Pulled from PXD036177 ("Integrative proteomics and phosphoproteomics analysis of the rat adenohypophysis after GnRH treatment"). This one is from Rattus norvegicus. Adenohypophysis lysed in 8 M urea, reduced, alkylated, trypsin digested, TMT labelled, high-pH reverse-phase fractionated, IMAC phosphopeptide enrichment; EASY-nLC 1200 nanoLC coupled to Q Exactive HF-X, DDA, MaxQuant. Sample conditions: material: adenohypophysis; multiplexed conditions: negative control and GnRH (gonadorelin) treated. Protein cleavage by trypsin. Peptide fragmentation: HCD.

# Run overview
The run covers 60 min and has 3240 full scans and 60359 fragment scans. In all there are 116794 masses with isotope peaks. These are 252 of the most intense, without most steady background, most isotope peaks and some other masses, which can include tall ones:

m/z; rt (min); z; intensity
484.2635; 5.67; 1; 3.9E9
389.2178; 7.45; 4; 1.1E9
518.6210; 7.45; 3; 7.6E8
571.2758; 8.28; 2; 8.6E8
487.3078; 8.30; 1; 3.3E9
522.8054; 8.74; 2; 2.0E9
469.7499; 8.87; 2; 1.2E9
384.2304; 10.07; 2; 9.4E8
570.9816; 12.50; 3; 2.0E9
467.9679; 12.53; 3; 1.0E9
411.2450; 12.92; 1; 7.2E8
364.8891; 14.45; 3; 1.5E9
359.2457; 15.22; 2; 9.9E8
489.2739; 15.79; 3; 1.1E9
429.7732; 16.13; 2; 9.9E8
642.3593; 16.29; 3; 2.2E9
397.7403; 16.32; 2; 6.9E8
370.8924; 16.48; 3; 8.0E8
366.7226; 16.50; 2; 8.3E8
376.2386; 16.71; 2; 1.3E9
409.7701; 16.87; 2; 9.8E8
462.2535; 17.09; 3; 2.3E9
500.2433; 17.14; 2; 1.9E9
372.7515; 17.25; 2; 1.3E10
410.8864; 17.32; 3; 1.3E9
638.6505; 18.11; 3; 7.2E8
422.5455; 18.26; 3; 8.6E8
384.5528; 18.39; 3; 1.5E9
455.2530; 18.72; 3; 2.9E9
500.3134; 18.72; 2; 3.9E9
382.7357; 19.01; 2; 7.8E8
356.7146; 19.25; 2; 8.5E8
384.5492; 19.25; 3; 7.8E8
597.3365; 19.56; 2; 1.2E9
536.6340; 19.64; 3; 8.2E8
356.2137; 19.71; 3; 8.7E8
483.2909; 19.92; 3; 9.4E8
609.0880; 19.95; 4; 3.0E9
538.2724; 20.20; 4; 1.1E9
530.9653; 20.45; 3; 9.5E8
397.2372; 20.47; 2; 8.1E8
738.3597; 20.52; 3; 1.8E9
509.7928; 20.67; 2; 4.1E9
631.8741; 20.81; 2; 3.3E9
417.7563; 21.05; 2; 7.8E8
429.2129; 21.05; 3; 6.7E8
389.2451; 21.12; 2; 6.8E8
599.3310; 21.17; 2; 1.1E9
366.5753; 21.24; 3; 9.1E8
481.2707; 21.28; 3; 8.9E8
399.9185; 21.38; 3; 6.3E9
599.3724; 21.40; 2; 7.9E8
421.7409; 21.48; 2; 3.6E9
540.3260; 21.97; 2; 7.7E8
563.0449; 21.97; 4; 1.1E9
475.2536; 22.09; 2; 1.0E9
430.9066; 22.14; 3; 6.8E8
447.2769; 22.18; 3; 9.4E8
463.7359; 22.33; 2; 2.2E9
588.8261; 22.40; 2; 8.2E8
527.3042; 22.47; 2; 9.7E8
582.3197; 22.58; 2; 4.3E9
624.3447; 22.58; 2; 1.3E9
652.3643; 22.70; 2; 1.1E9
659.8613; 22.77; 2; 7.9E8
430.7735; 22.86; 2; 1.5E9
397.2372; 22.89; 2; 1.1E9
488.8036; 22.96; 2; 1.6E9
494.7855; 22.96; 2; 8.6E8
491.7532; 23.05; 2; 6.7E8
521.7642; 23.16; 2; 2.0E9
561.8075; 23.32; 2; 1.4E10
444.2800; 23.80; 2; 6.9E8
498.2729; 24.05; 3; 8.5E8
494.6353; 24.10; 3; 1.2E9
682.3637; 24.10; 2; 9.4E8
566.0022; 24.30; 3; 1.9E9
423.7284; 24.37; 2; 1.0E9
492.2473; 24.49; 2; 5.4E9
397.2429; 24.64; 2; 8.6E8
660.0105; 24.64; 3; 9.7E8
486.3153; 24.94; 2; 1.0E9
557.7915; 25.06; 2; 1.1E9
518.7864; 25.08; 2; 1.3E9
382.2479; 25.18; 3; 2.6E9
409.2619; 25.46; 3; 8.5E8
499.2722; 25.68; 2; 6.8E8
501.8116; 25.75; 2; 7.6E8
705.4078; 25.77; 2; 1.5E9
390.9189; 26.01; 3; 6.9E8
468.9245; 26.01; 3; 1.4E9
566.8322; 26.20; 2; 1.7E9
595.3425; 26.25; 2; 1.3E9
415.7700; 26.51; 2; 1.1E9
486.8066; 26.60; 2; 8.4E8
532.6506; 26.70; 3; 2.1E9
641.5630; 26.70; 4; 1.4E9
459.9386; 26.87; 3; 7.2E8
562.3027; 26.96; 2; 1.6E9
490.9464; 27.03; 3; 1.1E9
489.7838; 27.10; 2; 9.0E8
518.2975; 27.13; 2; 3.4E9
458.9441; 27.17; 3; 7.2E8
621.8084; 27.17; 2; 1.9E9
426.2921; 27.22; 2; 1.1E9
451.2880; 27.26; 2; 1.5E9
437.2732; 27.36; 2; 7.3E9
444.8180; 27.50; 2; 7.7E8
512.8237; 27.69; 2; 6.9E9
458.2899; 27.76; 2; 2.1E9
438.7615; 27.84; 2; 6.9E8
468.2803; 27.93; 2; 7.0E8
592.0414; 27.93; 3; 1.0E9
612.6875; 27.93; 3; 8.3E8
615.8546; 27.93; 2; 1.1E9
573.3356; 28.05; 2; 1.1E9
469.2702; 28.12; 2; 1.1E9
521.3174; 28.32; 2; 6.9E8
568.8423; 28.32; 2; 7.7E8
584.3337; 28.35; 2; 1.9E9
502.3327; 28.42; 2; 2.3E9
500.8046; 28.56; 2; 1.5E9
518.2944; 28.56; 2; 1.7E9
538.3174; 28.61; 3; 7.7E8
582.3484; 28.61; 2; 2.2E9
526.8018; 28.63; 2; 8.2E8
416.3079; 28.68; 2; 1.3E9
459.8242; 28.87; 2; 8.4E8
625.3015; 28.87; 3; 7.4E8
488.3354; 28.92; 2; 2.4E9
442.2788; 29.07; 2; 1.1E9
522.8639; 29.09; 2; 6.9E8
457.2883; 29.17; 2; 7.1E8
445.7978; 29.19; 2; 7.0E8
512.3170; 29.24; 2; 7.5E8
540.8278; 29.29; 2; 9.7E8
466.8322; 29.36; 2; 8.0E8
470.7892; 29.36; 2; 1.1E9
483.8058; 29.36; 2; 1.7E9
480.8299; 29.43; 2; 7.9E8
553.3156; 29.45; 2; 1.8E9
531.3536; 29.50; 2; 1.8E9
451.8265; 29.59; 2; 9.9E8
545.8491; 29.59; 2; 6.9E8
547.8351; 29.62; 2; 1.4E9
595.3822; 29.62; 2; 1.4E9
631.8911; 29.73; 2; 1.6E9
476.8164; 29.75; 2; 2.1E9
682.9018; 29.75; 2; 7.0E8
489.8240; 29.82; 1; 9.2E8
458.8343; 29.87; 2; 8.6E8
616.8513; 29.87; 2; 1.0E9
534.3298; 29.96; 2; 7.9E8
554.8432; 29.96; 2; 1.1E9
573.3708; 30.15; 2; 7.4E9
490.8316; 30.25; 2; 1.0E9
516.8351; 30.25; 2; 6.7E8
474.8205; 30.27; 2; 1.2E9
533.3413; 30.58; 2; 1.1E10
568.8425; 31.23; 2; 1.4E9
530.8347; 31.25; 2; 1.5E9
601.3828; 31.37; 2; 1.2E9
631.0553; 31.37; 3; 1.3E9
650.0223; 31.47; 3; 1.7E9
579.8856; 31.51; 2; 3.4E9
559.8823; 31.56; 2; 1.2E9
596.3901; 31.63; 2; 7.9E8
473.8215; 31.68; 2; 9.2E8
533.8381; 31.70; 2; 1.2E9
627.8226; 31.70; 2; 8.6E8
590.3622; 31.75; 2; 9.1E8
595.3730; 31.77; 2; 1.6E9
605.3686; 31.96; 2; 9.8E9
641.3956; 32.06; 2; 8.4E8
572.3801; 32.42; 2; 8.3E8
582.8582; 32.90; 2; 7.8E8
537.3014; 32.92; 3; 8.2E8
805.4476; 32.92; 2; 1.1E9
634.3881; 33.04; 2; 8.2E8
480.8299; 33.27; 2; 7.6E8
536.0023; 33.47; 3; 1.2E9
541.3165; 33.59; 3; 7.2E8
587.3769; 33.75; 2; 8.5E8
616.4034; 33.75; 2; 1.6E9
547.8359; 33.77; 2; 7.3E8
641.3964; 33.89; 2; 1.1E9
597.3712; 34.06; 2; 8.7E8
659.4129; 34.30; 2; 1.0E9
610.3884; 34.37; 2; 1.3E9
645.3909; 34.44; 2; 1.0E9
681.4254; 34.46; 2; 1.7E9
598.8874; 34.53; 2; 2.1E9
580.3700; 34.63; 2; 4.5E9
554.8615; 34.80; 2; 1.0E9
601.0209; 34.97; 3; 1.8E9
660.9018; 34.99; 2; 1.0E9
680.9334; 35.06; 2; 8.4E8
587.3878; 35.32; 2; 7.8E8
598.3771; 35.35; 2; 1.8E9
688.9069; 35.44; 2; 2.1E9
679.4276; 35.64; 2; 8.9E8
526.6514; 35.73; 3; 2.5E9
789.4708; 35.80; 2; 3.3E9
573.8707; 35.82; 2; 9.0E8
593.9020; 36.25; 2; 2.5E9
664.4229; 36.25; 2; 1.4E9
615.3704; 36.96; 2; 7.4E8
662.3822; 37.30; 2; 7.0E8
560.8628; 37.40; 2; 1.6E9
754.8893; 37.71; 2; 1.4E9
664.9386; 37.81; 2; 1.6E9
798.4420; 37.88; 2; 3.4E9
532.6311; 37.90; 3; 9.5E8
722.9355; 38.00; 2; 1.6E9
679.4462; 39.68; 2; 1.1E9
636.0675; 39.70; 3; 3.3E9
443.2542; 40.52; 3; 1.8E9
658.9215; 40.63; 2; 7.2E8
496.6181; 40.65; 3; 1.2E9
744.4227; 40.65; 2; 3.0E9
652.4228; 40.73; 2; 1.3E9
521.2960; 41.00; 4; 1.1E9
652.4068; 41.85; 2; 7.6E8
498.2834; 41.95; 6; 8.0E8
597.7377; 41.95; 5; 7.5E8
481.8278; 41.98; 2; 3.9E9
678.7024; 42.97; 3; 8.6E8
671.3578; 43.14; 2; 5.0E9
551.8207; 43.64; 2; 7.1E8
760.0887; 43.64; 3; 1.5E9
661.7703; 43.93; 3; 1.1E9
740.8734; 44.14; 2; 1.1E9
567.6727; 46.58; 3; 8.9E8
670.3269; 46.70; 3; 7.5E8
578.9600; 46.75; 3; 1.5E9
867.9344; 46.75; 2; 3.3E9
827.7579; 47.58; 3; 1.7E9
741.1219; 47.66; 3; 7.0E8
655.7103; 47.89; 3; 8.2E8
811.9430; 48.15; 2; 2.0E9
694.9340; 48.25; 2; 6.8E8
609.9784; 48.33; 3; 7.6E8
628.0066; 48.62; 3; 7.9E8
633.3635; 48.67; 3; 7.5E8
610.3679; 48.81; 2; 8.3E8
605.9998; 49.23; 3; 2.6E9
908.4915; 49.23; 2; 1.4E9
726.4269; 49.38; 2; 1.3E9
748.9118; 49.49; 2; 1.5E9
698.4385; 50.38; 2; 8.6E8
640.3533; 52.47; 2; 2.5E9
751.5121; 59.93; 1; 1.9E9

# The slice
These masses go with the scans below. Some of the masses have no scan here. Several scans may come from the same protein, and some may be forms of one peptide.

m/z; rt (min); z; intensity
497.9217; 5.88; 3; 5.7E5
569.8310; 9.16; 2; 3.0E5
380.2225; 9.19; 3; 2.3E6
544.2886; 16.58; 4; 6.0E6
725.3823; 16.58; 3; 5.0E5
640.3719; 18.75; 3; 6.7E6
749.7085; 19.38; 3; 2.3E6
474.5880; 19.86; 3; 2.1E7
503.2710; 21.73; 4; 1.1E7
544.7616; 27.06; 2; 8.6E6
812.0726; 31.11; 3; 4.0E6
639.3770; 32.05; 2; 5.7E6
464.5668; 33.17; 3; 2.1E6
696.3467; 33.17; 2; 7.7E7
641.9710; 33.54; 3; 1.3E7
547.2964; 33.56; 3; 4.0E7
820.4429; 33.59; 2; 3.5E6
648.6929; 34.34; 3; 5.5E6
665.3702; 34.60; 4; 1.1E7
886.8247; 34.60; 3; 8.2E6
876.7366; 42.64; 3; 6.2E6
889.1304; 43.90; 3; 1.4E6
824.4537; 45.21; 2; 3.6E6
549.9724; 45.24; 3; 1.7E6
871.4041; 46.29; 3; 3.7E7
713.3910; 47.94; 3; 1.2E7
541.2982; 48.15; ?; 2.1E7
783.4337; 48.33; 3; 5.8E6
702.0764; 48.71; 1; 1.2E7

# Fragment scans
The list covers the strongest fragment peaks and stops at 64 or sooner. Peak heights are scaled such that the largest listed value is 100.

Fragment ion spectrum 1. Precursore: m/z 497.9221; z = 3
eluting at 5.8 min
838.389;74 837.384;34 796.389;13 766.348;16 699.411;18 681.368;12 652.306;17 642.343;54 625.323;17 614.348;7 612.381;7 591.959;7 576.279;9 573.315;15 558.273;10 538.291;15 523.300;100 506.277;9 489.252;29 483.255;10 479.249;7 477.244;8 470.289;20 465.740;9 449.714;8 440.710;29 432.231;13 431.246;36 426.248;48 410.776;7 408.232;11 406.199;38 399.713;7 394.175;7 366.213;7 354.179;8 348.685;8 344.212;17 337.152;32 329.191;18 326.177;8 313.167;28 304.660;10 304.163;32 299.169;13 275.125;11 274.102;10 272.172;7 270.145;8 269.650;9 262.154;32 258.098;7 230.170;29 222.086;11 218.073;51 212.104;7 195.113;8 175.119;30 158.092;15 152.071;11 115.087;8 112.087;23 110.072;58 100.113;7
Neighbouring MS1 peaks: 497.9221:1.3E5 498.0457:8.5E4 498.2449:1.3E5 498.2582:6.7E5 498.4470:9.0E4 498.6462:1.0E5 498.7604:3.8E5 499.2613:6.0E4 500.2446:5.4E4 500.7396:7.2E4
Potential peptides:
1. [TMT6plex]-HGNSADSAPPPGR | 99%
Protein: NLR family member X1 (Nlrx1, Q5FVQ8)
Peaks accounted for:
  110.072 imm. H
  112.087 imm. R-NH3
  158.092 y1-NH3
  175.119 y1
  195.113 internal PP
  230.170 tag ion
  262.154 y5 2+
  269.650 b3 2+
  274.102 internal SAD
  304.163 b4-H2O 2+
  313.167 b4 2+
  329.191 y3
  348.685 b5 2+
  406.199 b6 2+
  426.248 y4
  440.710 b7-H2O 2+
  449.714 b7 2+
  506.277 y5-NH3
  523.300 y5
  538.291 b3
  625.323 b4
  681.368 y7
  796.389 y8

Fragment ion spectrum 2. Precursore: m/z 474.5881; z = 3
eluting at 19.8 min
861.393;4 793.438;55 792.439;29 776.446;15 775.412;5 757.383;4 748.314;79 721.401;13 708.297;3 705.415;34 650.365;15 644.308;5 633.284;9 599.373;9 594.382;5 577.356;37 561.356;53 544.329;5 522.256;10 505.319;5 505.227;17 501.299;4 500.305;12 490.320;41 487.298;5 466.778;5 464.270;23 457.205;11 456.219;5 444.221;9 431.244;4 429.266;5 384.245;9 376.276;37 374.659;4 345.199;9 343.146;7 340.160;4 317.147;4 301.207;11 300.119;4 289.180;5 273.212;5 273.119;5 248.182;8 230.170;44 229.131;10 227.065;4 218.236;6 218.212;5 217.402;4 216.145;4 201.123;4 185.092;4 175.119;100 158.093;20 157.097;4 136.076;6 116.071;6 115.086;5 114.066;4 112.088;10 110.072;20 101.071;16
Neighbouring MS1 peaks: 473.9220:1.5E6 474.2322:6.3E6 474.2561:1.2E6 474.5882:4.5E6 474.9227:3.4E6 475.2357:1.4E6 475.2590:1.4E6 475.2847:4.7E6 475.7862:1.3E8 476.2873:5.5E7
Potential peptides:
1. [TMT6plex]-DC[Carbamidomethyl]QDIANK[TMT6plex] | 99%
Protein: Fibrinogen gamma chain (Fgg, P02680)
Peaks accounted for:
  101.071 imm. Q
  230.170 tag ion
  345.199 b1
  376.276 y1
  490.320 y2
  505.227 b2
  544.329 y3-NH3
  561.356 y3
  633.284 b3
  748.314 b4
  861.393 b5

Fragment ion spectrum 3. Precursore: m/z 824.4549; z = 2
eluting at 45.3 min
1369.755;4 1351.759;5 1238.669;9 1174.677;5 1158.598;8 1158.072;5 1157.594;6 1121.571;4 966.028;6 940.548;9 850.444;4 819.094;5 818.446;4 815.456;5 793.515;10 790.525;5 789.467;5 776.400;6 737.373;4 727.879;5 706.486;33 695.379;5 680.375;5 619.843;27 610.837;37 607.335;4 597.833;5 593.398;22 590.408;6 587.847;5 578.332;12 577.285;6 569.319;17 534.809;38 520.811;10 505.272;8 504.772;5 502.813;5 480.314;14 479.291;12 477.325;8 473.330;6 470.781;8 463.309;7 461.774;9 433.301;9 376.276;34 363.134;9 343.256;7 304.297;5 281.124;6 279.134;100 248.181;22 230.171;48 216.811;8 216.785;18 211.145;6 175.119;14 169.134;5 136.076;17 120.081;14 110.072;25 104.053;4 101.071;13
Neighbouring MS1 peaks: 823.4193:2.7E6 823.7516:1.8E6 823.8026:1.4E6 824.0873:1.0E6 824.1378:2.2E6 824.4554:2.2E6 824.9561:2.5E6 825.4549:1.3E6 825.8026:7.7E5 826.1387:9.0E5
Potential peptides:
1. [TMT6plex]-IHLISM[Oxidation]QSTIPY | 99%
Protein: Fibrinogen gamma chain (Fgg, P02680)
Peaks accounted for:
  101.071 imm. Q
  104.053 imm. M
  110.072 imm. H
  136.076 imm. Y
  211.145 internal IP
  230.171 tag ion
  279.134 y2
  343.256 b1
  363.134 internal SM[Oxidation]Q
  461.774 b6-H2O 2+
  470.781 b6 2+
  480.314 b2
  534.809 b7 2+
  569.319 b8-H2O 2+
  578.332 b8 2+
  593.398 b3
  619.843 b9-H2O 2+
  706.486 b4
  793.515 b5
  815.456 precursor-H2O 2+
  940.548 b6
  1238.669 b9-H2O
  1351.759 b10-H2O
  1369.755 b10

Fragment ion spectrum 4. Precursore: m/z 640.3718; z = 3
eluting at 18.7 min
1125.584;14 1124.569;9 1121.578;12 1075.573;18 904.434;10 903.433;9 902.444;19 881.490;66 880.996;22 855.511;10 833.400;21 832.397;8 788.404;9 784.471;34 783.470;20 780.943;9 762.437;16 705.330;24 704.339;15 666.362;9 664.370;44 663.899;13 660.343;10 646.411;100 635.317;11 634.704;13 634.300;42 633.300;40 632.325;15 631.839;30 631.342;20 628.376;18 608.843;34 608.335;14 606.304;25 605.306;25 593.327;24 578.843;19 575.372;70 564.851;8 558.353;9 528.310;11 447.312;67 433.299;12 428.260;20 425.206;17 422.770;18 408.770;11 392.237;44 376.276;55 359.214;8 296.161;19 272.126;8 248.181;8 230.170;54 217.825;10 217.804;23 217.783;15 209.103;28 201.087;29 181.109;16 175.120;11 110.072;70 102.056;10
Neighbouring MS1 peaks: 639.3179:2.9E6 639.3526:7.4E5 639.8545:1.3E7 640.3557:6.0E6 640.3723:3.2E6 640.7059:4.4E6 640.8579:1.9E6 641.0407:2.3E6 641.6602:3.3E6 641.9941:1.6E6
Potential peptides:
1. [TMT6plex]-EQK[TMT6plex]PNTVAC[Carbamidomethyl]GK[TMT6plex] | 99%
Protein: La ribonucleoprotein 4B (Larp4b, A0A8I6AUI4)
Peaks accounted for:
  102.056 imm. E
  230.170 tag ion
  359.214 b1
  376.276 y1
  422.770 b3 2+
  433.299 y2
  528.310 b5 2+
  578.843 b6 2+
  593.327 y3
  628.376 b7 2+
  634.704 precursor-NH3 3+
  663.899 b8 2+
  664.370 y4
  780.943 y10 2+
  1075.573 y8

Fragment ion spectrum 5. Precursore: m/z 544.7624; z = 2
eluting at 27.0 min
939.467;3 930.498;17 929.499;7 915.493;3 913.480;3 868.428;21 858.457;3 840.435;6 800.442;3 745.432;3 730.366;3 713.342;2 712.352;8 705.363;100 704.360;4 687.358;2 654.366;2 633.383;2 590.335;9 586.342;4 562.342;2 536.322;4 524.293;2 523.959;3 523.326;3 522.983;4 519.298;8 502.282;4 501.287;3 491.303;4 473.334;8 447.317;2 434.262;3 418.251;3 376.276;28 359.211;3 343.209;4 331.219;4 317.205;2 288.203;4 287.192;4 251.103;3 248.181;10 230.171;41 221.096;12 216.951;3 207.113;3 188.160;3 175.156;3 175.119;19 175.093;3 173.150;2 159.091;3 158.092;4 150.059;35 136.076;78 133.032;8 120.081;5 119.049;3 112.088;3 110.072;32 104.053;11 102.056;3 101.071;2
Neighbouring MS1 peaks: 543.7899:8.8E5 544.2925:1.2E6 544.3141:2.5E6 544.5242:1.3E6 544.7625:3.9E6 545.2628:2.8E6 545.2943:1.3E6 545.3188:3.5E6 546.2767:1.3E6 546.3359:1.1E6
Potential peptides:
1. [TMT6plex]-TSTADYAM | 99%
Protein: Fibrinogen gamma chain (Fgg, P02680)
Peaks accounted for:
  104.053 imm. M
  136.076 imm. Y
  150.059 y1
  221.096 y2
  230.171 tag ion
  331.219 b1
  418.251 b2
  491.303 a3
  501.287 b3-H2O
  519.298 b3
  562.342 a4
  590.335 b4
  687.358 b5-H2O
  705.363 b5
  840.435 a6
  868.428 b6
  939.467 b7

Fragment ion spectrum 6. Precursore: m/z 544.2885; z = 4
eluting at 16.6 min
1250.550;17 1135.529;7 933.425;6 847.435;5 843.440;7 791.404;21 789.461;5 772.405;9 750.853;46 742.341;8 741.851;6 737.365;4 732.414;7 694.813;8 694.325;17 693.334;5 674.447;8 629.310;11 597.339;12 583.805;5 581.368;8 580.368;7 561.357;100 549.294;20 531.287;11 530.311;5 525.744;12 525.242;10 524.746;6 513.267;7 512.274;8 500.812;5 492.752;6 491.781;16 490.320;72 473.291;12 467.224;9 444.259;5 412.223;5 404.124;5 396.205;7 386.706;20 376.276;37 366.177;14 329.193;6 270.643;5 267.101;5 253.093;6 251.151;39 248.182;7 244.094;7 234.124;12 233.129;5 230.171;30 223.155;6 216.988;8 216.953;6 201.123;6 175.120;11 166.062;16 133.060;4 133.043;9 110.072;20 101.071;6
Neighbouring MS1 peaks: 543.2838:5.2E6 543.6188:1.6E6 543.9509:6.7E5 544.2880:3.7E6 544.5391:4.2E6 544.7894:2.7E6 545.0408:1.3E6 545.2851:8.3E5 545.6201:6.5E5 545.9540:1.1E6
Against scan 2, the neutral mass is about 752.38 Da heavier. Shared peaks include scan 2's y1, y2 and y3.
Potential peptides:
1. IHDTTGK[TMT6plex]DC[Carbamidomethyl]QDIANK[TMT6plex] | 99%
Protein: Fibrinogen gamma chain (Fgg, P02680)
Peaks accounted for:
  101.071 imm. Q
  110.072 imm. H
  133.043 imm. C(cam)
  223.155 a2
  230.171 tag ion
  244.094 internal QD
  251.151 b2
  253.093 internal HD
  366.177 b3
  376.276 y1
  404.124 internal DC[Carbamidomethyl]Q
  467.224 b4
  473.291 y2-NH3
  490.320 y2
  491.781 b7 2+
  530.311 internal GK[TMT6plex]D
  549.294 b8 2+
  561.357 y3
  629.310 b9 2+
  674.447 y4
  693.334 b10 2+
  741.851 b11-H2O 2+
  742.341 b11-NH3 2+
  750.853 b11 2+
  789.461 y5

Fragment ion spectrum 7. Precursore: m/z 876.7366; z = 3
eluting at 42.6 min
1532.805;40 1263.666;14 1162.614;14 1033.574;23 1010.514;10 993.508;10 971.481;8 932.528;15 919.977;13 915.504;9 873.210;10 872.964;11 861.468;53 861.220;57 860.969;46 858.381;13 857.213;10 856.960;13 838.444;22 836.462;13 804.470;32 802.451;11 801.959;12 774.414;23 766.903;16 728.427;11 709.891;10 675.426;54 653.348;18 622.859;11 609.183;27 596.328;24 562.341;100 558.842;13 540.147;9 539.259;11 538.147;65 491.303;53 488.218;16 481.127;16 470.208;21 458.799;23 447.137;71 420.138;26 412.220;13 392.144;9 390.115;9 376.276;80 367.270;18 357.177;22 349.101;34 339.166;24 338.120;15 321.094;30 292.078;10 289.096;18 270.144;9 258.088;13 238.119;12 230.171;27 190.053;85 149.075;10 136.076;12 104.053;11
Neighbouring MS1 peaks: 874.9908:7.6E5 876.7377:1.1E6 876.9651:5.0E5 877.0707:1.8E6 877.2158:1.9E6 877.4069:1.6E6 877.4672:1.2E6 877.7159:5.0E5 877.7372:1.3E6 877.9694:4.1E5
Potential peptides:
1. [Acetyl]-M[Oxidation]MC[Carbamidomethyl]GAPSATMPATTETQEIADK[TMT6plex] | 95%
Protein: Cystatin-B (Cstb, P01041)
Peaks accounted for:
  104.053 imm. M
  190.053 b1
  230.171 tag ion
  270.144 internal PAT
  289.096 internal C[Carbamidomethyl]GA
  292.078 internal MC[Carbamidomethyl]
  321.094 b2
  349.101 internal MC[Carbamidomethyl]G
  357.177 internal PSAT
  376.276 y1
  420.138 internal MC[Carbamidomethyl]GA
  481.127 b3
  488.218 internal PSATM
  491.303 y2
  538.147 b4
  562.341 y3
  609.183 b5
  675.426 y4
  766.903 y12 2+
  804.470 y5
  915.504 y6-NH3
  932.528 y6
  1010.514 y17 2+
  1033.574 y7
  1162.614 y8
  1263.666 y9
  1532.805 y12

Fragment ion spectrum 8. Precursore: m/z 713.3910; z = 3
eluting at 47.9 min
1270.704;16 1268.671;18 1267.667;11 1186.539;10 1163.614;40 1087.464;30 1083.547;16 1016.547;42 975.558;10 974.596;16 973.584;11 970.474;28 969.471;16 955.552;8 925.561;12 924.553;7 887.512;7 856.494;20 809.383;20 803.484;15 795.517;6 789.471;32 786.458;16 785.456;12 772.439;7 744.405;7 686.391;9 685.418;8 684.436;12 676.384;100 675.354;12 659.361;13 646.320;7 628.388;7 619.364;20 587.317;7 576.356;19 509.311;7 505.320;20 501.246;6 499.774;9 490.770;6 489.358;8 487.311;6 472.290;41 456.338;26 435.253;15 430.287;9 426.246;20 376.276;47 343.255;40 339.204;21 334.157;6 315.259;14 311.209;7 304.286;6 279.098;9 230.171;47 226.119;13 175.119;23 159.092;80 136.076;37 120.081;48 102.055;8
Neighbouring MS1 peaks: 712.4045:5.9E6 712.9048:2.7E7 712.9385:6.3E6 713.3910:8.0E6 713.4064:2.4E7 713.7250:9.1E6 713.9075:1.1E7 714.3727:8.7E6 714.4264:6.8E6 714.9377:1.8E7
Potential peptides:
1. [TMT6plex]-LSPTGTTEFWLGNEK[TMT6plex] | 99%
Protein: Fibrinogen gamma chain (Fgg, P02680)
Peaks accounted for:
  102.055 imm. E
  120.081 imm. F
  159.092 imm. W
  230.171 tag ion
  315.259 a1
  334.157 internal FW
  343.255 b1
  376.276 y1
  430.287 b2
  487.311 y2-H2O
  505.320 y2
  619.364 y3
  628.388 b4
  659.361 y4-NH3
  676.384 y4
  685.418 b5
  772.439 y5-NH3
  786.458 b6
  789.471 y5
  887.512 b7
  975.558 y6
  1016.547 b8
  1163.614 b9

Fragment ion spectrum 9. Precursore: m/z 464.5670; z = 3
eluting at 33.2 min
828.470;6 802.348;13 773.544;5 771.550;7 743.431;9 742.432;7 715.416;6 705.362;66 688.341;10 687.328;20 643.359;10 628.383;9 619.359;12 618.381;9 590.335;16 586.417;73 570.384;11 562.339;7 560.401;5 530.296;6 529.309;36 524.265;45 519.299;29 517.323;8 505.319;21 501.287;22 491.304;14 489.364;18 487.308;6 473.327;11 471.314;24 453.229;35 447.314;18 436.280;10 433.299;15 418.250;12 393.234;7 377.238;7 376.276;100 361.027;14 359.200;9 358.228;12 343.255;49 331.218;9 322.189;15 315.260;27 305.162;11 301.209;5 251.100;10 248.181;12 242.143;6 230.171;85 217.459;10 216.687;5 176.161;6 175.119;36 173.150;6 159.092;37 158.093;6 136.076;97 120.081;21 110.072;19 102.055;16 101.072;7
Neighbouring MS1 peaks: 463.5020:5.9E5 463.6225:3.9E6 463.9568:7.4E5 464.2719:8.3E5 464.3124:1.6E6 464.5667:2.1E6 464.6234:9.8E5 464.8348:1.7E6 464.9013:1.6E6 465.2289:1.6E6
Compared with scan 5, this peptide measures about 303.17 Da heavier. The peaks in common include that scan's b1, b2, b3, b4 and b5. Shifted by that mass: that scan's y1 to 453.229 (y3 here), y2 to 524.265 (y4 here).
Potential peptides:
1. [TMT6plex]-TSTADYAMFR | 99%
Protein: Fibrinogen gamma chain (Fgg, P02680)
Peaks accounted for:
  120.081 imm. F
  136.076 imm. Y
  158.093 y1-NH3
  175.119 y1
  230.171 tag ion
  305.162 y2-NH3
  322.189 y2
  331.218 b1
  418.250 b2
  453.229 y3
  491.304 a3
  501.287 b3-H2O
  519.299 b3
  524.265 y4
  562.339 a4
  590.335 b4
  687.328 y5
  705.362 b5
  802.348 y6

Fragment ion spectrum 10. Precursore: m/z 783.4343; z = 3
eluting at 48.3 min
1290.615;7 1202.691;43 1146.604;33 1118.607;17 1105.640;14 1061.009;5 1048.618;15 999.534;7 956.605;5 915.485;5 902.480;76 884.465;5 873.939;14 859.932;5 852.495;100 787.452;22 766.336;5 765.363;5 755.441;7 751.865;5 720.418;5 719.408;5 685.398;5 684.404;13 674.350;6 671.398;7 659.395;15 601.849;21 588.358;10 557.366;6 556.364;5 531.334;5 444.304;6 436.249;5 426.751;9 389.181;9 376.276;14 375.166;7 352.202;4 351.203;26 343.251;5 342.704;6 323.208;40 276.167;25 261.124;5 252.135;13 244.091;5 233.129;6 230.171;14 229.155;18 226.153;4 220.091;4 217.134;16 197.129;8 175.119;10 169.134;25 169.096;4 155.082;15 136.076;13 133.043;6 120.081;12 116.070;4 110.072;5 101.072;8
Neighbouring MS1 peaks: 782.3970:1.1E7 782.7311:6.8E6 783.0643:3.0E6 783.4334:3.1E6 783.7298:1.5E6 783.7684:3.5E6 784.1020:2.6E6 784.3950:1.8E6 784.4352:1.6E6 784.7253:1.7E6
Potential peptides:
1. [TMT6plex]-TLSGAQDPFPGPVPAPLEVAR | 99%
Protein: WD repeat domain 46 (Wdr46, A0A8J8XQ12)
Peaks accounted for:
  101.072 imm. Q
  120.081 imm. F
  155.082 internal PG
  169.096 internal PA
  169.134 internal PV-CO
  175.119 y1
  197.129 internal PV
  230.171 tag ion
  244.091 internal QD
  252.135 internal PGP
  342.704 y6 2+
  351.203 internal PGPV
  426.751 y8 2+
  444.304 b2
  531.334 b3
  588.358 b4
  601.849 y12 2+
  659.395 b5
  684.404 y6
  755.441 y7
  787.452 b6
  852.495 y8
  884.465 b7-H2O
  902.480 b7
  999.534 b8
  1048.618 y10
  1105.640 y11
  1118.607 a9
  1146.604 b9
  1202.691 y12

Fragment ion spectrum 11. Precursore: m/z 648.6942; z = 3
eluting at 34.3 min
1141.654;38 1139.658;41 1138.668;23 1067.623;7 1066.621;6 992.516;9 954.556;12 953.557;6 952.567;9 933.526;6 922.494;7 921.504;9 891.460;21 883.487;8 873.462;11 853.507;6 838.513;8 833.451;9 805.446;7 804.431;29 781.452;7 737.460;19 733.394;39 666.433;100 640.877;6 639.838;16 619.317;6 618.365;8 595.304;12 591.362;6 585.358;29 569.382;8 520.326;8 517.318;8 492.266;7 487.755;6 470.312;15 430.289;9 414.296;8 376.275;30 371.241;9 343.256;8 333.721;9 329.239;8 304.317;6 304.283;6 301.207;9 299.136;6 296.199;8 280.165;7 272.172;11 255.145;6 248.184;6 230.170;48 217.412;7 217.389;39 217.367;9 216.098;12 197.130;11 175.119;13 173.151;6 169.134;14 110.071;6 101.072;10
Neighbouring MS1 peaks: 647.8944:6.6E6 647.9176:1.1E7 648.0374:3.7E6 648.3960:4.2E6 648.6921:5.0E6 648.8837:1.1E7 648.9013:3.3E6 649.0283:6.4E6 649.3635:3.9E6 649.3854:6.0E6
Potential peptides:
1. [TMT6plex]-SLSTDASTNTAPVVVPR | 99%
Protein: La ribonucleoprotein 4B (Larp4b, A0A8I6AUI4)
Peaks accounted for:
  175.119 y1
  230.170 tag ion
  255.145 y2-NH3
  272.172 y2
  296.199 internal PVV
  333.721 y6 2+
  371.241 y3
  430.289 b2
  470.312 y4
  517.318 b3
  569.382 y5
  618.365 b4
  666.433 y6
  733.394 b5
  737.460 y7
  804.431 b6
  805.446 y16-H2O 2+
  838.513 y8
  873.462 b7-H2O
  891.460 b7
  952.567 y9
  992.516 b8

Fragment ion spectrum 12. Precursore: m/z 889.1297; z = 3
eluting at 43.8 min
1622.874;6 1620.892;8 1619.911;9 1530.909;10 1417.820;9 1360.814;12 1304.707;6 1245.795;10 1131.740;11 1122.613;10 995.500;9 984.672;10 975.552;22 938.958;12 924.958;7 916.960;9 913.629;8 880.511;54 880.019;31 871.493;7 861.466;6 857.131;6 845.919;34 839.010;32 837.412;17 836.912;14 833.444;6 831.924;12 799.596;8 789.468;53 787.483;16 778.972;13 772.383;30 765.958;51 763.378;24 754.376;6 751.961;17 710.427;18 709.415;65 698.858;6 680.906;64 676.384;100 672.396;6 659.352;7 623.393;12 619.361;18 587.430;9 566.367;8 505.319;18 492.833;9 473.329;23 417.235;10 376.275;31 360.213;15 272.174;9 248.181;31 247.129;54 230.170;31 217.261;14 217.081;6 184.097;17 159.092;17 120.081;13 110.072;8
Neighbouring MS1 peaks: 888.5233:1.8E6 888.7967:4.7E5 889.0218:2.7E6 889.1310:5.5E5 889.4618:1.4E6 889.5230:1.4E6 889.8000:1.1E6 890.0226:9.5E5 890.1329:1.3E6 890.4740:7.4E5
Against scan 8, the neutral mass is about 527.22 Da heavier. Recurring here: scan 8's y1, y2, y3, y4, y5 and y6.
Potential peptides:
1. [TMT6plex]-EGFGHLSPTGTTEFWLGNEK[TMT6plex] | 90%
Protein: Fibrinogen gamma chain (Fgg, P02680)
Peaks accounted for:
  110.072 imm. H
  120.081 imm. F
  159.092 imm. W
  230.170 tag ion
  376.275 y1
  505.319 y2
  619.361 y3
  659.352 y4-NH3
  676.384 y4
  698.858 b12-H2O 2+
  763.378 b13-H2O 2+
  772.383 b13 2+
  789.468 y5
  836.912 b14-H2O 2+
  837.412 b14-H2O 2+ isotope
  845.919 b14 2+
  938.958 b15 2+
  975.552 y6
  995.500 b16 2+
  1122.613 y7

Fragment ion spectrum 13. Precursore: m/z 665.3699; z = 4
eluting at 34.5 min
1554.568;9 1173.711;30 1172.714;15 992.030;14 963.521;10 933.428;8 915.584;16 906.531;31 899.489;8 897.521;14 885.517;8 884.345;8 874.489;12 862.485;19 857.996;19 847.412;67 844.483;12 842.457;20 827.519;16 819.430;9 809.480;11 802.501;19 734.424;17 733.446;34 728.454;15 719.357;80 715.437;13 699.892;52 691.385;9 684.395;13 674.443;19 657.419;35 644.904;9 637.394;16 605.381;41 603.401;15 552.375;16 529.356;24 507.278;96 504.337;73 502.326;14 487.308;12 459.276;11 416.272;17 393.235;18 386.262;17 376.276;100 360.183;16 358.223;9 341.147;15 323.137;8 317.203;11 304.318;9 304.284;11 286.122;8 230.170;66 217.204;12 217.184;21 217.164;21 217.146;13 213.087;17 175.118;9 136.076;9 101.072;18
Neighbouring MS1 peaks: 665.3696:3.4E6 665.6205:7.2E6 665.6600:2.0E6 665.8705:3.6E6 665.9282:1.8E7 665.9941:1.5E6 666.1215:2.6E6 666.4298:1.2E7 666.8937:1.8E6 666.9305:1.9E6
Potential peptides:
1. [TMT6plex]-YNPDQPPK[TMT6plex]PGMIEGATQK[TMT6plex] | 99%
Protein: Fibrinogen gamma chain (Fgg, P02680)
Peaks accounted for:
  101.072 imm. Q
  136.076 imm. Y
  213.087 internal PD
  230.170 tag ion
  286.122 internal PGM
  341.147 internal PDQ
  358.223 y5-H2O 2+
  376.276 y1
  393.235 b1
  487.308 y2-NH3
  504.337 y2
  507.278 b2
  552.375 internal PPK[TMT6plex]
  605.381 y3
  691.385 b8-NH3 2+
  699.892 b8 2+
  715.437 y5-H2O
  719.357 b4
  733.446 y5
  809.480 y11 2+
  842.457 b11 2+
  844.483 y6-H2O
  847.412 b5
  857.996 y12 2+
  862.485 y6
  897.521 y13-H2O 2+
  906.531 y13 2+
  963.521 b13 2+
  992.030 b14 2+

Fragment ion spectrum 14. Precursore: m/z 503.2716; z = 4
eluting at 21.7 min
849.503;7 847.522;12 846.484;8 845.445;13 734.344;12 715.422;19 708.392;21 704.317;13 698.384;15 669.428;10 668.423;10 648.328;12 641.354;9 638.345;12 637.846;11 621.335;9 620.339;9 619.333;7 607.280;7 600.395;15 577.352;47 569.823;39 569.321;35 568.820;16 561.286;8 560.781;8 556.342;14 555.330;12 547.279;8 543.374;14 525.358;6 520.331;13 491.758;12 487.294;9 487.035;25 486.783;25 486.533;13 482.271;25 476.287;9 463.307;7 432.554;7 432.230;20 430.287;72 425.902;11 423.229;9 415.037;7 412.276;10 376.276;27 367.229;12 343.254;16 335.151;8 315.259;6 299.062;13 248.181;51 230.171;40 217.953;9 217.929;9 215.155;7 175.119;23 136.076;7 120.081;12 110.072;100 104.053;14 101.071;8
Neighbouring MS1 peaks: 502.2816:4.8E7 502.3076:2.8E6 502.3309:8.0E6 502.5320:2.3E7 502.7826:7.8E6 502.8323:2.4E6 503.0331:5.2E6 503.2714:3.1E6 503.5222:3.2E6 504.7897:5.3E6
Potential peptides:
1. [TMT6plex]-LSIGDGQQHHMGGSK[TMT6plex] | 99%
Protein: Fibrinogen gamma chain (Fgg, P02680)
Peaks accounted for:
  101.071 imm. Q
  104.053 imm. M
  110.072 imm. H
  230.171 tag ion
  315.259 a1
  343.254 b1
  376.276 y1
  412.276 b2-H2O
  423.229 y6 2+
  430.287 b2
  432.554 y10 3+
  463.307 y2
  491.758 y7 2+
  520.331 y3
  525.358 b3-H2O
  543.374 b3
  547.279 y8-NH3 2+
  577.352 y4
  600.395 b4
  648.328 y10 2+
  708.392 y5
  715.422 b5
  734.344 y12 2+
  845.445 y6

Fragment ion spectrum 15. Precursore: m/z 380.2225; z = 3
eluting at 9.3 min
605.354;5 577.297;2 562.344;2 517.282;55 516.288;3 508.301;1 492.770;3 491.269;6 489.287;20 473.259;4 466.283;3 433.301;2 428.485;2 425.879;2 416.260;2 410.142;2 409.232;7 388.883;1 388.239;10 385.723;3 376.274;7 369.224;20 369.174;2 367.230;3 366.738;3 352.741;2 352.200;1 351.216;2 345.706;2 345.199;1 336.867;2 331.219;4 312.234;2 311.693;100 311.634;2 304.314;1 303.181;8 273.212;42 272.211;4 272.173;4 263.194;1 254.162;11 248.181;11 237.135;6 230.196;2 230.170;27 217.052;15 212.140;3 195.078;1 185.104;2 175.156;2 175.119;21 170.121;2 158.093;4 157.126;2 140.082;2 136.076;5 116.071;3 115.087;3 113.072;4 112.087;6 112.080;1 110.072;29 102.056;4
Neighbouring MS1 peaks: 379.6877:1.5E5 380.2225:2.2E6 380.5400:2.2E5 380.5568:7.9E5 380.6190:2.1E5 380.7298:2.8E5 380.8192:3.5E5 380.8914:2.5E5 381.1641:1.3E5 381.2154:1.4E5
Potential peptides:
1. [TMT6plex]-TGEPRPPR | 90%
Protein: WD repeat domain 46 (Wdr46, A0A8J8XQ12)
Peaks accounted for:
  102.056 imm. E
  112.087 imm. R-NH3
  158.093 y1-NH3
  175.119 y1
  230.170 tag ion
  254.162 y2-H2O
  272.173 y2
  303.181 y5-NH3 2+
  311.693 y5 2+
  331.219 b1
  351.216 y3-H2O
  352.200 y3-NH3
  369.224 y3
  385.723 b5 2+
  388.239 b2
  489.287 a3
  508.301 y4-NH3
  517.282 b3
  605.354 y5-NH3

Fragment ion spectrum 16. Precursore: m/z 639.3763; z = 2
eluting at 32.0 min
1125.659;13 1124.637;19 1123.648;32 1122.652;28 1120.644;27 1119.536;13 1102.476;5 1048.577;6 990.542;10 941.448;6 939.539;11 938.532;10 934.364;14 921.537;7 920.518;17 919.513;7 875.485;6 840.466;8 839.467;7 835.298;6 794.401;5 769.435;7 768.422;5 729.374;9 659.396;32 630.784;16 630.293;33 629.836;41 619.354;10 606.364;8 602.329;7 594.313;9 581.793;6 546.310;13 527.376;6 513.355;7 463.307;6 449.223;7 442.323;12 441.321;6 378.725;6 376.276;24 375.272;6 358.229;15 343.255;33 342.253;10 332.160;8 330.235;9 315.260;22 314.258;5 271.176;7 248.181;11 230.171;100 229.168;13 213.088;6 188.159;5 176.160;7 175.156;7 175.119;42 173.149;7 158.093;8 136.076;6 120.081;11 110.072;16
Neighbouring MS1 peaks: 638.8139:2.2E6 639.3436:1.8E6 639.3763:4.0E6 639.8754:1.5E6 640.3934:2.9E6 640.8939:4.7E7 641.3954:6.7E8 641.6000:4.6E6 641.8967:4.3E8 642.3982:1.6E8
Potential peptides:
1. [TMT6plex]-QSTIPYALR | 99%
Protein: Fibrinogen gamma chain (Fgg, P02680)
Peaks accounted for:
  136.076 imm. Y
  158.093 y1-NH3
  175.119 y1
  230.171 tag ion
  271.176 y2-NH3
  330.235 a1
  332.160 internal PYA
  358.229 b1
  546.310 b3
  602.329 y5-NH3
  619.354 y5
  659.396 b4
  919.513 b6
  920.518 y8
  990.542 b7

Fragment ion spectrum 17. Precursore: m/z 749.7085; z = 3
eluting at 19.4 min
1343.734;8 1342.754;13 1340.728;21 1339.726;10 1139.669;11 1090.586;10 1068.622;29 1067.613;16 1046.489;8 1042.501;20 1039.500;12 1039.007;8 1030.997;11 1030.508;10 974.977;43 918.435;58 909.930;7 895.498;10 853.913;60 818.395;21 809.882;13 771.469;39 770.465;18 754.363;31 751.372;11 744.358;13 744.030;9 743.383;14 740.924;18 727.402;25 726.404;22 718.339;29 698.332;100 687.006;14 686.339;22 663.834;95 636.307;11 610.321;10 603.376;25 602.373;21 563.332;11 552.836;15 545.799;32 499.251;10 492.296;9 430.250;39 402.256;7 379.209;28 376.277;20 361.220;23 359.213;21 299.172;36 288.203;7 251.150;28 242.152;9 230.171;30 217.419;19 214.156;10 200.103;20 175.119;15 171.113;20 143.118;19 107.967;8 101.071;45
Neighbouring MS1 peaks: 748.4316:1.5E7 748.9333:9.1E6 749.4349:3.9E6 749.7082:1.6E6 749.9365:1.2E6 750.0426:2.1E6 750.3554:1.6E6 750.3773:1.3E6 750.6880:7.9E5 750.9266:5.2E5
Potential peptides:
1. VAQLEAQC[Carbamidomethyl]QEPC[Carbamidomethyl]K[TMT6plex]DSVR | 99%
Protein: Fibrinogen gamma chain (Fgg, P02680)
Peaks accounted for:
  101.071 imm. Q
  143.118 a2
  171.113 b2
  175.119 y1
  230.171 tag ion
  299.172 b3
  361.220 y3
  545.799 y7 2+
  610.321 y8 2+
  744.030 precursor-NH3 3+
  744.358 precursor-NH3 3+ isotope
  754.363 y10 2+
  809.882 y11-NH3 2+
  818.395 y11 2+
  853.913 y12 2+
  909.930 y13-NH3 2+
  918.435 y13 2+
  974.977 y14 2+
  1039.007 y15 2+
  1039.500 y15 2+ isotope
  1090.586 y7

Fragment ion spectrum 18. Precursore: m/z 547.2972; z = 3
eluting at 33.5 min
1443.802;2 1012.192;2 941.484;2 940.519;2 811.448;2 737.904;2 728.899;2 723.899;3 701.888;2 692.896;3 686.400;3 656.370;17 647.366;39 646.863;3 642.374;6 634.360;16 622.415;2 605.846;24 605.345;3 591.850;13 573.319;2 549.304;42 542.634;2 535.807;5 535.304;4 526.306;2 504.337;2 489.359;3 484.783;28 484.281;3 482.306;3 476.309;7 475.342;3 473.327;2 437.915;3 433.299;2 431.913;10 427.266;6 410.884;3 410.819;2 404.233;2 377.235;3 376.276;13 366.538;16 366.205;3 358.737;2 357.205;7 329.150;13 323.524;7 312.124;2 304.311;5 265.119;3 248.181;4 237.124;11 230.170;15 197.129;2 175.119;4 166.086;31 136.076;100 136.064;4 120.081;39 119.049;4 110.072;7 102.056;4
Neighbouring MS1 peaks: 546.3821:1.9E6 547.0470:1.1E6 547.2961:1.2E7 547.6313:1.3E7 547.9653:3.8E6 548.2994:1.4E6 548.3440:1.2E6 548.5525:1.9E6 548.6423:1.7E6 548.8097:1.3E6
Potential peptides:
1. [TMT6plex]-EK[TMT6plex]HDELTYF | 99%
Protein: Cystatin-B (Cstb, P01041)
Peaks accounted for:
  102.056 imm. E
  110.072 imm. H
  120.081 imm. F
  136.076 imm. Y
  166.086 y1
  230.170 tag ion
  237.124 internal TY-CO
  265.119 internal TY
  329.150 y2
  358.737 b2 2+
  427.266 b3 2+
  484.783 b4 2+
  549.304 b5 2+
  605.846 b6 2+
  647.366 b7-H2O 2+
  656.370 b7 2+
  728.899 b8-H2O 2+
  737.904 b8 2+

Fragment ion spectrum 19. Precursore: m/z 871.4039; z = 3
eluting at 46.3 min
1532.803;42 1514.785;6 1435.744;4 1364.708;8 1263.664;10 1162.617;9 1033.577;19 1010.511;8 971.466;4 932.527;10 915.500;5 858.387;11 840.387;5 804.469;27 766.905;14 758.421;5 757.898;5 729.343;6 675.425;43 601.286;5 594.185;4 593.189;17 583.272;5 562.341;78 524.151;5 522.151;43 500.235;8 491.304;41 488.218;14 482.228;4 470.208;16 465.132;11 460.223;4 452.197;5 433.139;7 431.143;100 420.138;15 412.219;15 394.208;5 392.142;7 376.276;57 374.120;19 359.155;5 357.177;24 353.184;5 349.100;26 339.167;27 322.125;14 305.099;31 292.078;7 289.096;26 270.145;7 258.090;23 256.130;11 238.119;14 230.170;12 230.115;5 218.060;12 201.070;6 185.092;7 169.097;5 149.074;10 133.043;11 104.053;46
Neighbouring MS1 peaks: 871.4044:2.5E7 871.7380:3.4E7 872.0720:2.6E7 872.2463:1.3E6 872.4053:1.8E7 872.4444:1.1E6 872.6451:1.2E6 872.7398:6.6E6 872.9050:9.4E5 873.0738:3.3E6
Compared with scan 7, the neutral mass is about 16.00 Da lighter. The peaks in common include scan 7's y5, y6, y7, y8, y9, y12, y12 2+ and y17 2+. Moved by the same mass: scan 7's b2 to 305.099, b3 to 465.132, b4 to 522.151, b5 to 593.189.
Potential peptides:
1. [Acetyl]-MMC[Carbamidomethyl]GAPSATMPATTETQEIADK[TMT6plex] | 99%
Protein: Cystatin-B (Cstb, P01041)
Peaks accounted for:
  104.053 imm. M
  133.043 imm. C(cam)
  169.097 internal AP
  185.092 internal PS
  218.060 internal C[Carbamidomethyl]G
  230.115 internal TQ
  230.170 tag ion
  238.119 internal APS-H2O
  256.130 internal APS
  270.145 internal PAT
  289.096 internal C[Carbamidomethyl]GA
  292.078 internal MC[Carbamidomethyl]
  305.099 b2
  349.100 internal MC[Carbamidomethyl]G
  357.177 internal PSAT
  359.155 internal ETQ
  376.276 y1
  420.138 internal MC[Carbamidomethyl]GA
  465.132 b3
  488.218 internal PSATM
  491.304 y2
  500.235 internal PATTE
  522.151 b4
  562.341 y3
  593.189 b5
  601.286 internal PATTET
  675.425 y4
  757.898 y12-H2O 2+
  766.905 y12 2+
  804.469 y5
  915.500 y6-NH3
  932.527 y6
  1010.511 y17 2+
  1033.577 y7
  1162.617 y8
  1263.664 y9
  1364.708 y10
  1435.744 y11
  1514.785 y12-H2O
  1532.803 y12

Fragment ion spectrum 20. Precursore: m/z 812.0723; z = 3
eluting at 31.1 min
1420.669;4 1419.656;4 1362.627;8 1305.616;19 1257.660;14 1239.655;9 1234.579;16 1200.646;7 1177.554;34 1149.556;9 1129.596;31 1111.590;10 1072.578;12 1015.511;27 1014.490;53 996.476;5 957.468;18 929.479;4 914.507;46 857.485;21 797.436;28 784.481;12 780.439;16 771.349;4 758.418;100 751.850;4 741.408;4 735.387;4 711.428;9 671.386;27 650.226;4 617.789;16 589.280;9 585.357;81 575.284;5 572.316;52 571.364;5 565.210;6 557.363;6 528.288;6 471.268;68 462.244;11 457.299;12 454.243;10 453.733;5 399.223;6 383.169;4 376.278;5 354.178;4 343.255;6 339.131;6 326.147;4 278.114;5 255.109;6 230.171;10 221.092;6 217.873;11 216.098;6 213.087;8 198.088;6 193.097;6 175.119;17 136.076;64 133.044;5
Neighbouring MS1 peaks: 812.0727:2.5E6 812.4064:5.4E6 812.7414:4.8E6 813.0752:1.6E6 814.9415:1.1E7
Potential peptides:
1. [TMT6plex]-LNQPDC[Carbamidomethyl]GYGAGGTGVSVTPAQR | 99%
Protein: NLR family member X1 (Nlrx1, Q5FVQ8)
Peaks accounted for:
  133.044 imm. C(cam)
  136.076 imm. Y
  175.119 y1
  193.097 internal GY-CO
  198.088 internal GGT-H2O
  213.087 internal PD
  216.098 internal GGT
  221.092 internal GY
  230.171 tag ion
  278.114 internal GYG
  343.255 b1
  454.243 y4-NH3
  457.299 b2
  471.268 y4
  557.363 a3
  572.316 y5
  585.357 b3
  650.226 internal PDC[Carbamidomethyl]GYG
  671.386 y6
  758.418 y7
  797.436 b5
  857.485 y8
  914.507 y9
  929.479 a6
  957.468 b6
  996.476 b7-H2O
  1014.490 b7
  1072.578 y11
  1111.590 y12-H2O
  1129.596 y12
  1149.556 a8
  1177.554 b8
  1200.646 y13
  1234.579 b9
  1239.655 y14-H2O
  1257.660 y14
  1305.616 b10
  1362.627 b11
  1419.656 b12
  1420.669 b12 isotope

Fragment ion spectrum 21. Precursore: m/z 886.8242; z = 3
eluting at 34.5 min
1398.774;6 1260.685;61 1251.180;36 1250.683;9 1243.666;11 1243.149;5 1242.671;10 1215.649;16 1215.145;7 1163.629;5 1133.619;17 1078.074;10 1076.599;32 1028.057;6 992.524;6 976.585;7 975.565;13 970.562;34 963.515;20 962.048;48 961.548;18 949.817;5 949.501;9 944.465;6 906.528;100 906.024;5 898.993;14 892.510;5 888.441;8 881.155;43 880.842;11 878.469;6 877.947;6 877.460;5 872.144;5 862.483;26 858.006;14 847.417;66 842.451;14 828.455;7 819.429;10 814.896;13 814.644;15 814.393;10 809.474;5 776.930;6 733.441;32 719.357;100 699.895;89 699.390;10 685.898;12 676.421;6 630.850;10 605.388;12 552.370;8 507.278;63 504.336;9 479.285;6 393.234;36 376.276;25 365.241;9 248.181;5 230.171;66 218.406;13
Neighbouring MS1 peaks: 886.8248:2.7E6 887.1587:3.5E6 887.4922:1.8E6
The same neutral mass as scan 13, at another charge and at about the same time. The peaks in common include that scan's y1, y2, y3, y5, y6, y11 2+, y12 2+ and y13 2+.
Potential peptides:
1. [TMT6plex]-YNPDQPPK[TMT6plex]PGMIEGATQK[TMT6plex] | 99%
Protein: Fibrinogen gamma chain (Fgg, P02680)
Peaks accounted for:
  230.171 tag ion
  365.241 a1
  376.276 y1
  393.234 b1
  479.285 a2
  504.336 y2
  507.278 b2
  552.370 internal PPK[TMT6plex]
  605.388 y3
  630.850 y10 2+
  676.421 y4
  699.895 b8 2+
  719.357 b4
  733.441 y5
  776.930 b10 2+
  809.474 y11 2+
  842.451 b11 2+
  847.417 b5
  858.006 y12 2+
  862.483 y6
  881.155 precursor-NH3 3+
  892.510 internal PDQPPK[TMT6plex]
  898.993 b12 2+
  906.528 y13 2+
  944.465 b6
  961.548 y14-H2O 2+
  962.048 y14-NH3 2+
  963.515 b13 2+
  970.562 y14 2+
  975.565 y7
  1076.599 y16 2+
  1078.074 b16 2+
  1133.619 y17 2+
  1163.629 y9
  1242.671 y10-H2O
  1243.666 y10-NH3
  1260.685 y10
  1398.774 b8

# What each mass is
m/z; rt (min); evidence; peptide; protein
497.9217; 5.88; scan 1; [TMT6plex]-HGNSADSAPPPGR; Nlrx1
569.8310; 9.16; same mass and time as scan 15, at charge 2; [TMT6plex]-TGEPRPPR; Wdr46
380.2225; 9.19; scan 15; [TMT6plex]-TGEPRPPR; Wdr46
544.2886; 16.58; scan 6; IHDTTGK[TMT6plex]DC[Carbamidomethyl]QDIANK[TMT6plex]; Fgg
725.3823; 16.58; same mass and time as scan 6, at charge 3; IHDTTGK[TMT6plex]DC[Carbamidomethyl]QDIANK[TMT6plex]; Fgg
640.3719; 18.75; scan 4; [TMT6plex]-EQK[TMT6plex]PNTVAC[Carbamidomethyl]GK[TMT6plex]; Larp4b
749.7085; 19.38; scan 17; VAQLEAQC[Carbamidomethyl]QEPC[Carbamidomethyl]K[TMT6plex]DSVR; Fgg
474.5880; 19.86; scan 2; [TMT6plex]-DC[Carbamidomethyl]QDIANK[TMT6plex]; Fgg
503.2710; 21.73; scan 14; [TMT6plex]-LSIGDGQQHHMGGSK[TMT6plex]; Fgg
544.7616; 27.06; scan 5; [TMT6plex]-TSTADYAM; Fgg
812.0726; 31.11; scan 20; [TMT6plex]-LNQPDC[Carbamidomethyl]GYGAGGTGVSVTPAQR; Nlrx1
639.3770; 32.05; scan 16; [TMT6plex]-QSTIPYALR; Fgg
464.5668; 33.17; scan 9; [TMT6plex]-TSTADYAMFR; Fgg
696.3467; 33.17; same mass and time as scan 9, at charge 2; [TMT6plex]-TSTADYAMFR; Fgg
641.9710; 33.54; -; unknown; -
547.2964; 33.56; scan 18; [TMT6plex]-EK[TMT6plex]HDELTYF; Cstb
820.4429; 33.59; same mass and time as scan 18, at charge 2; [TMT6plex]-EK[TMT6plex]HDELTYF; Cstb
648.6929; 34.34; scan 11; [TMT6plex]-SLSTDASTNTAPVVVPR; Larp4b
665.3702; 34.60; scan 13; [TMT6plex]-YNPDQPPK[TMT6plex]PGMIEGATQK[TMT6plex]; Fgg
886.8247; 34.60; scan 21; [TMT6plex]-YNPDQPPK[TMT6plex]PGMIEGATQK[TMT6plex]; Fgg
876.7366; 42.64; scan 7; [Acetyl]-M[Oxidation]MC[Carbamidomethyl]GAPSATMPATTETQEIADK[TMT6plex]; Cstb
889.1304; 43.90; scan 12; [TMT6plex]-EGFGHLSPTGTTEFWLGNEK[TMT6plex]; Fgg
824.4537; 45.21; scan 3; [TMT6plex]-IHLISM[Oxidation]QSTIPY; Fgg
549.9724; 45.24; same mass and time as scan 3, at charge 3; [TMT6plex]-IHLISM[Oxidation]QSTIPY; Fgg
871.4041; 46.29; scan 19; [Acetyl]-MMC[Carbamidomethyl]GAPSATMPATTETQEIADK[TMT6plex]; Cstb
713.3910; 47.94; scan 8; [TMT6plex]-LSPTGTTEFWLGNEK[TMT6plex]; Fgg
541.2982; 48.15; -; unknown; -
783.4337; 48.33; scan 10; [TMT6plex]-TLSGAQDPFPGPVPAPLEVAR; Wdr46
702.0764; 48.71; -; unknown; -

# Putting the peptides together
- Scans 1 and 20: 2 peptides of NLR family member X1 (Nlrx1, Q5FVQ8). These scans cover residues 51-63 and 324-345 of its 973 residues.
- Scans 2, 3, 5, 6, 8, 9, 12, 13, 14, 16, 17 and 21: 11 peptides of Fibrinogen gamma chain (Fgg, P02680). These scans cover residues 94-111, 154-185, 239-273, 283-292 and 418-432 of its 445 residues.
- Scans 4 and 11: 2 peptides of La ribonucleoprotein 4B (Larp4b, A0A8I6AUI4). These scans cover residues 1540-1556 and 1646-1656 of its 1712 residues.
- Scans 7, 18 and 19: 2 peptides of Cystatin-B (Cstb, P01041). These scans cover residues 1-22 and 90-98 of its 98 residues.
- Scans 10 and 15: 2 peptides of WD repeat domain 46 (Wdr46, A0A8J8XQ12). These scans cover residues 81-88 and 119-139 of its 639 residues.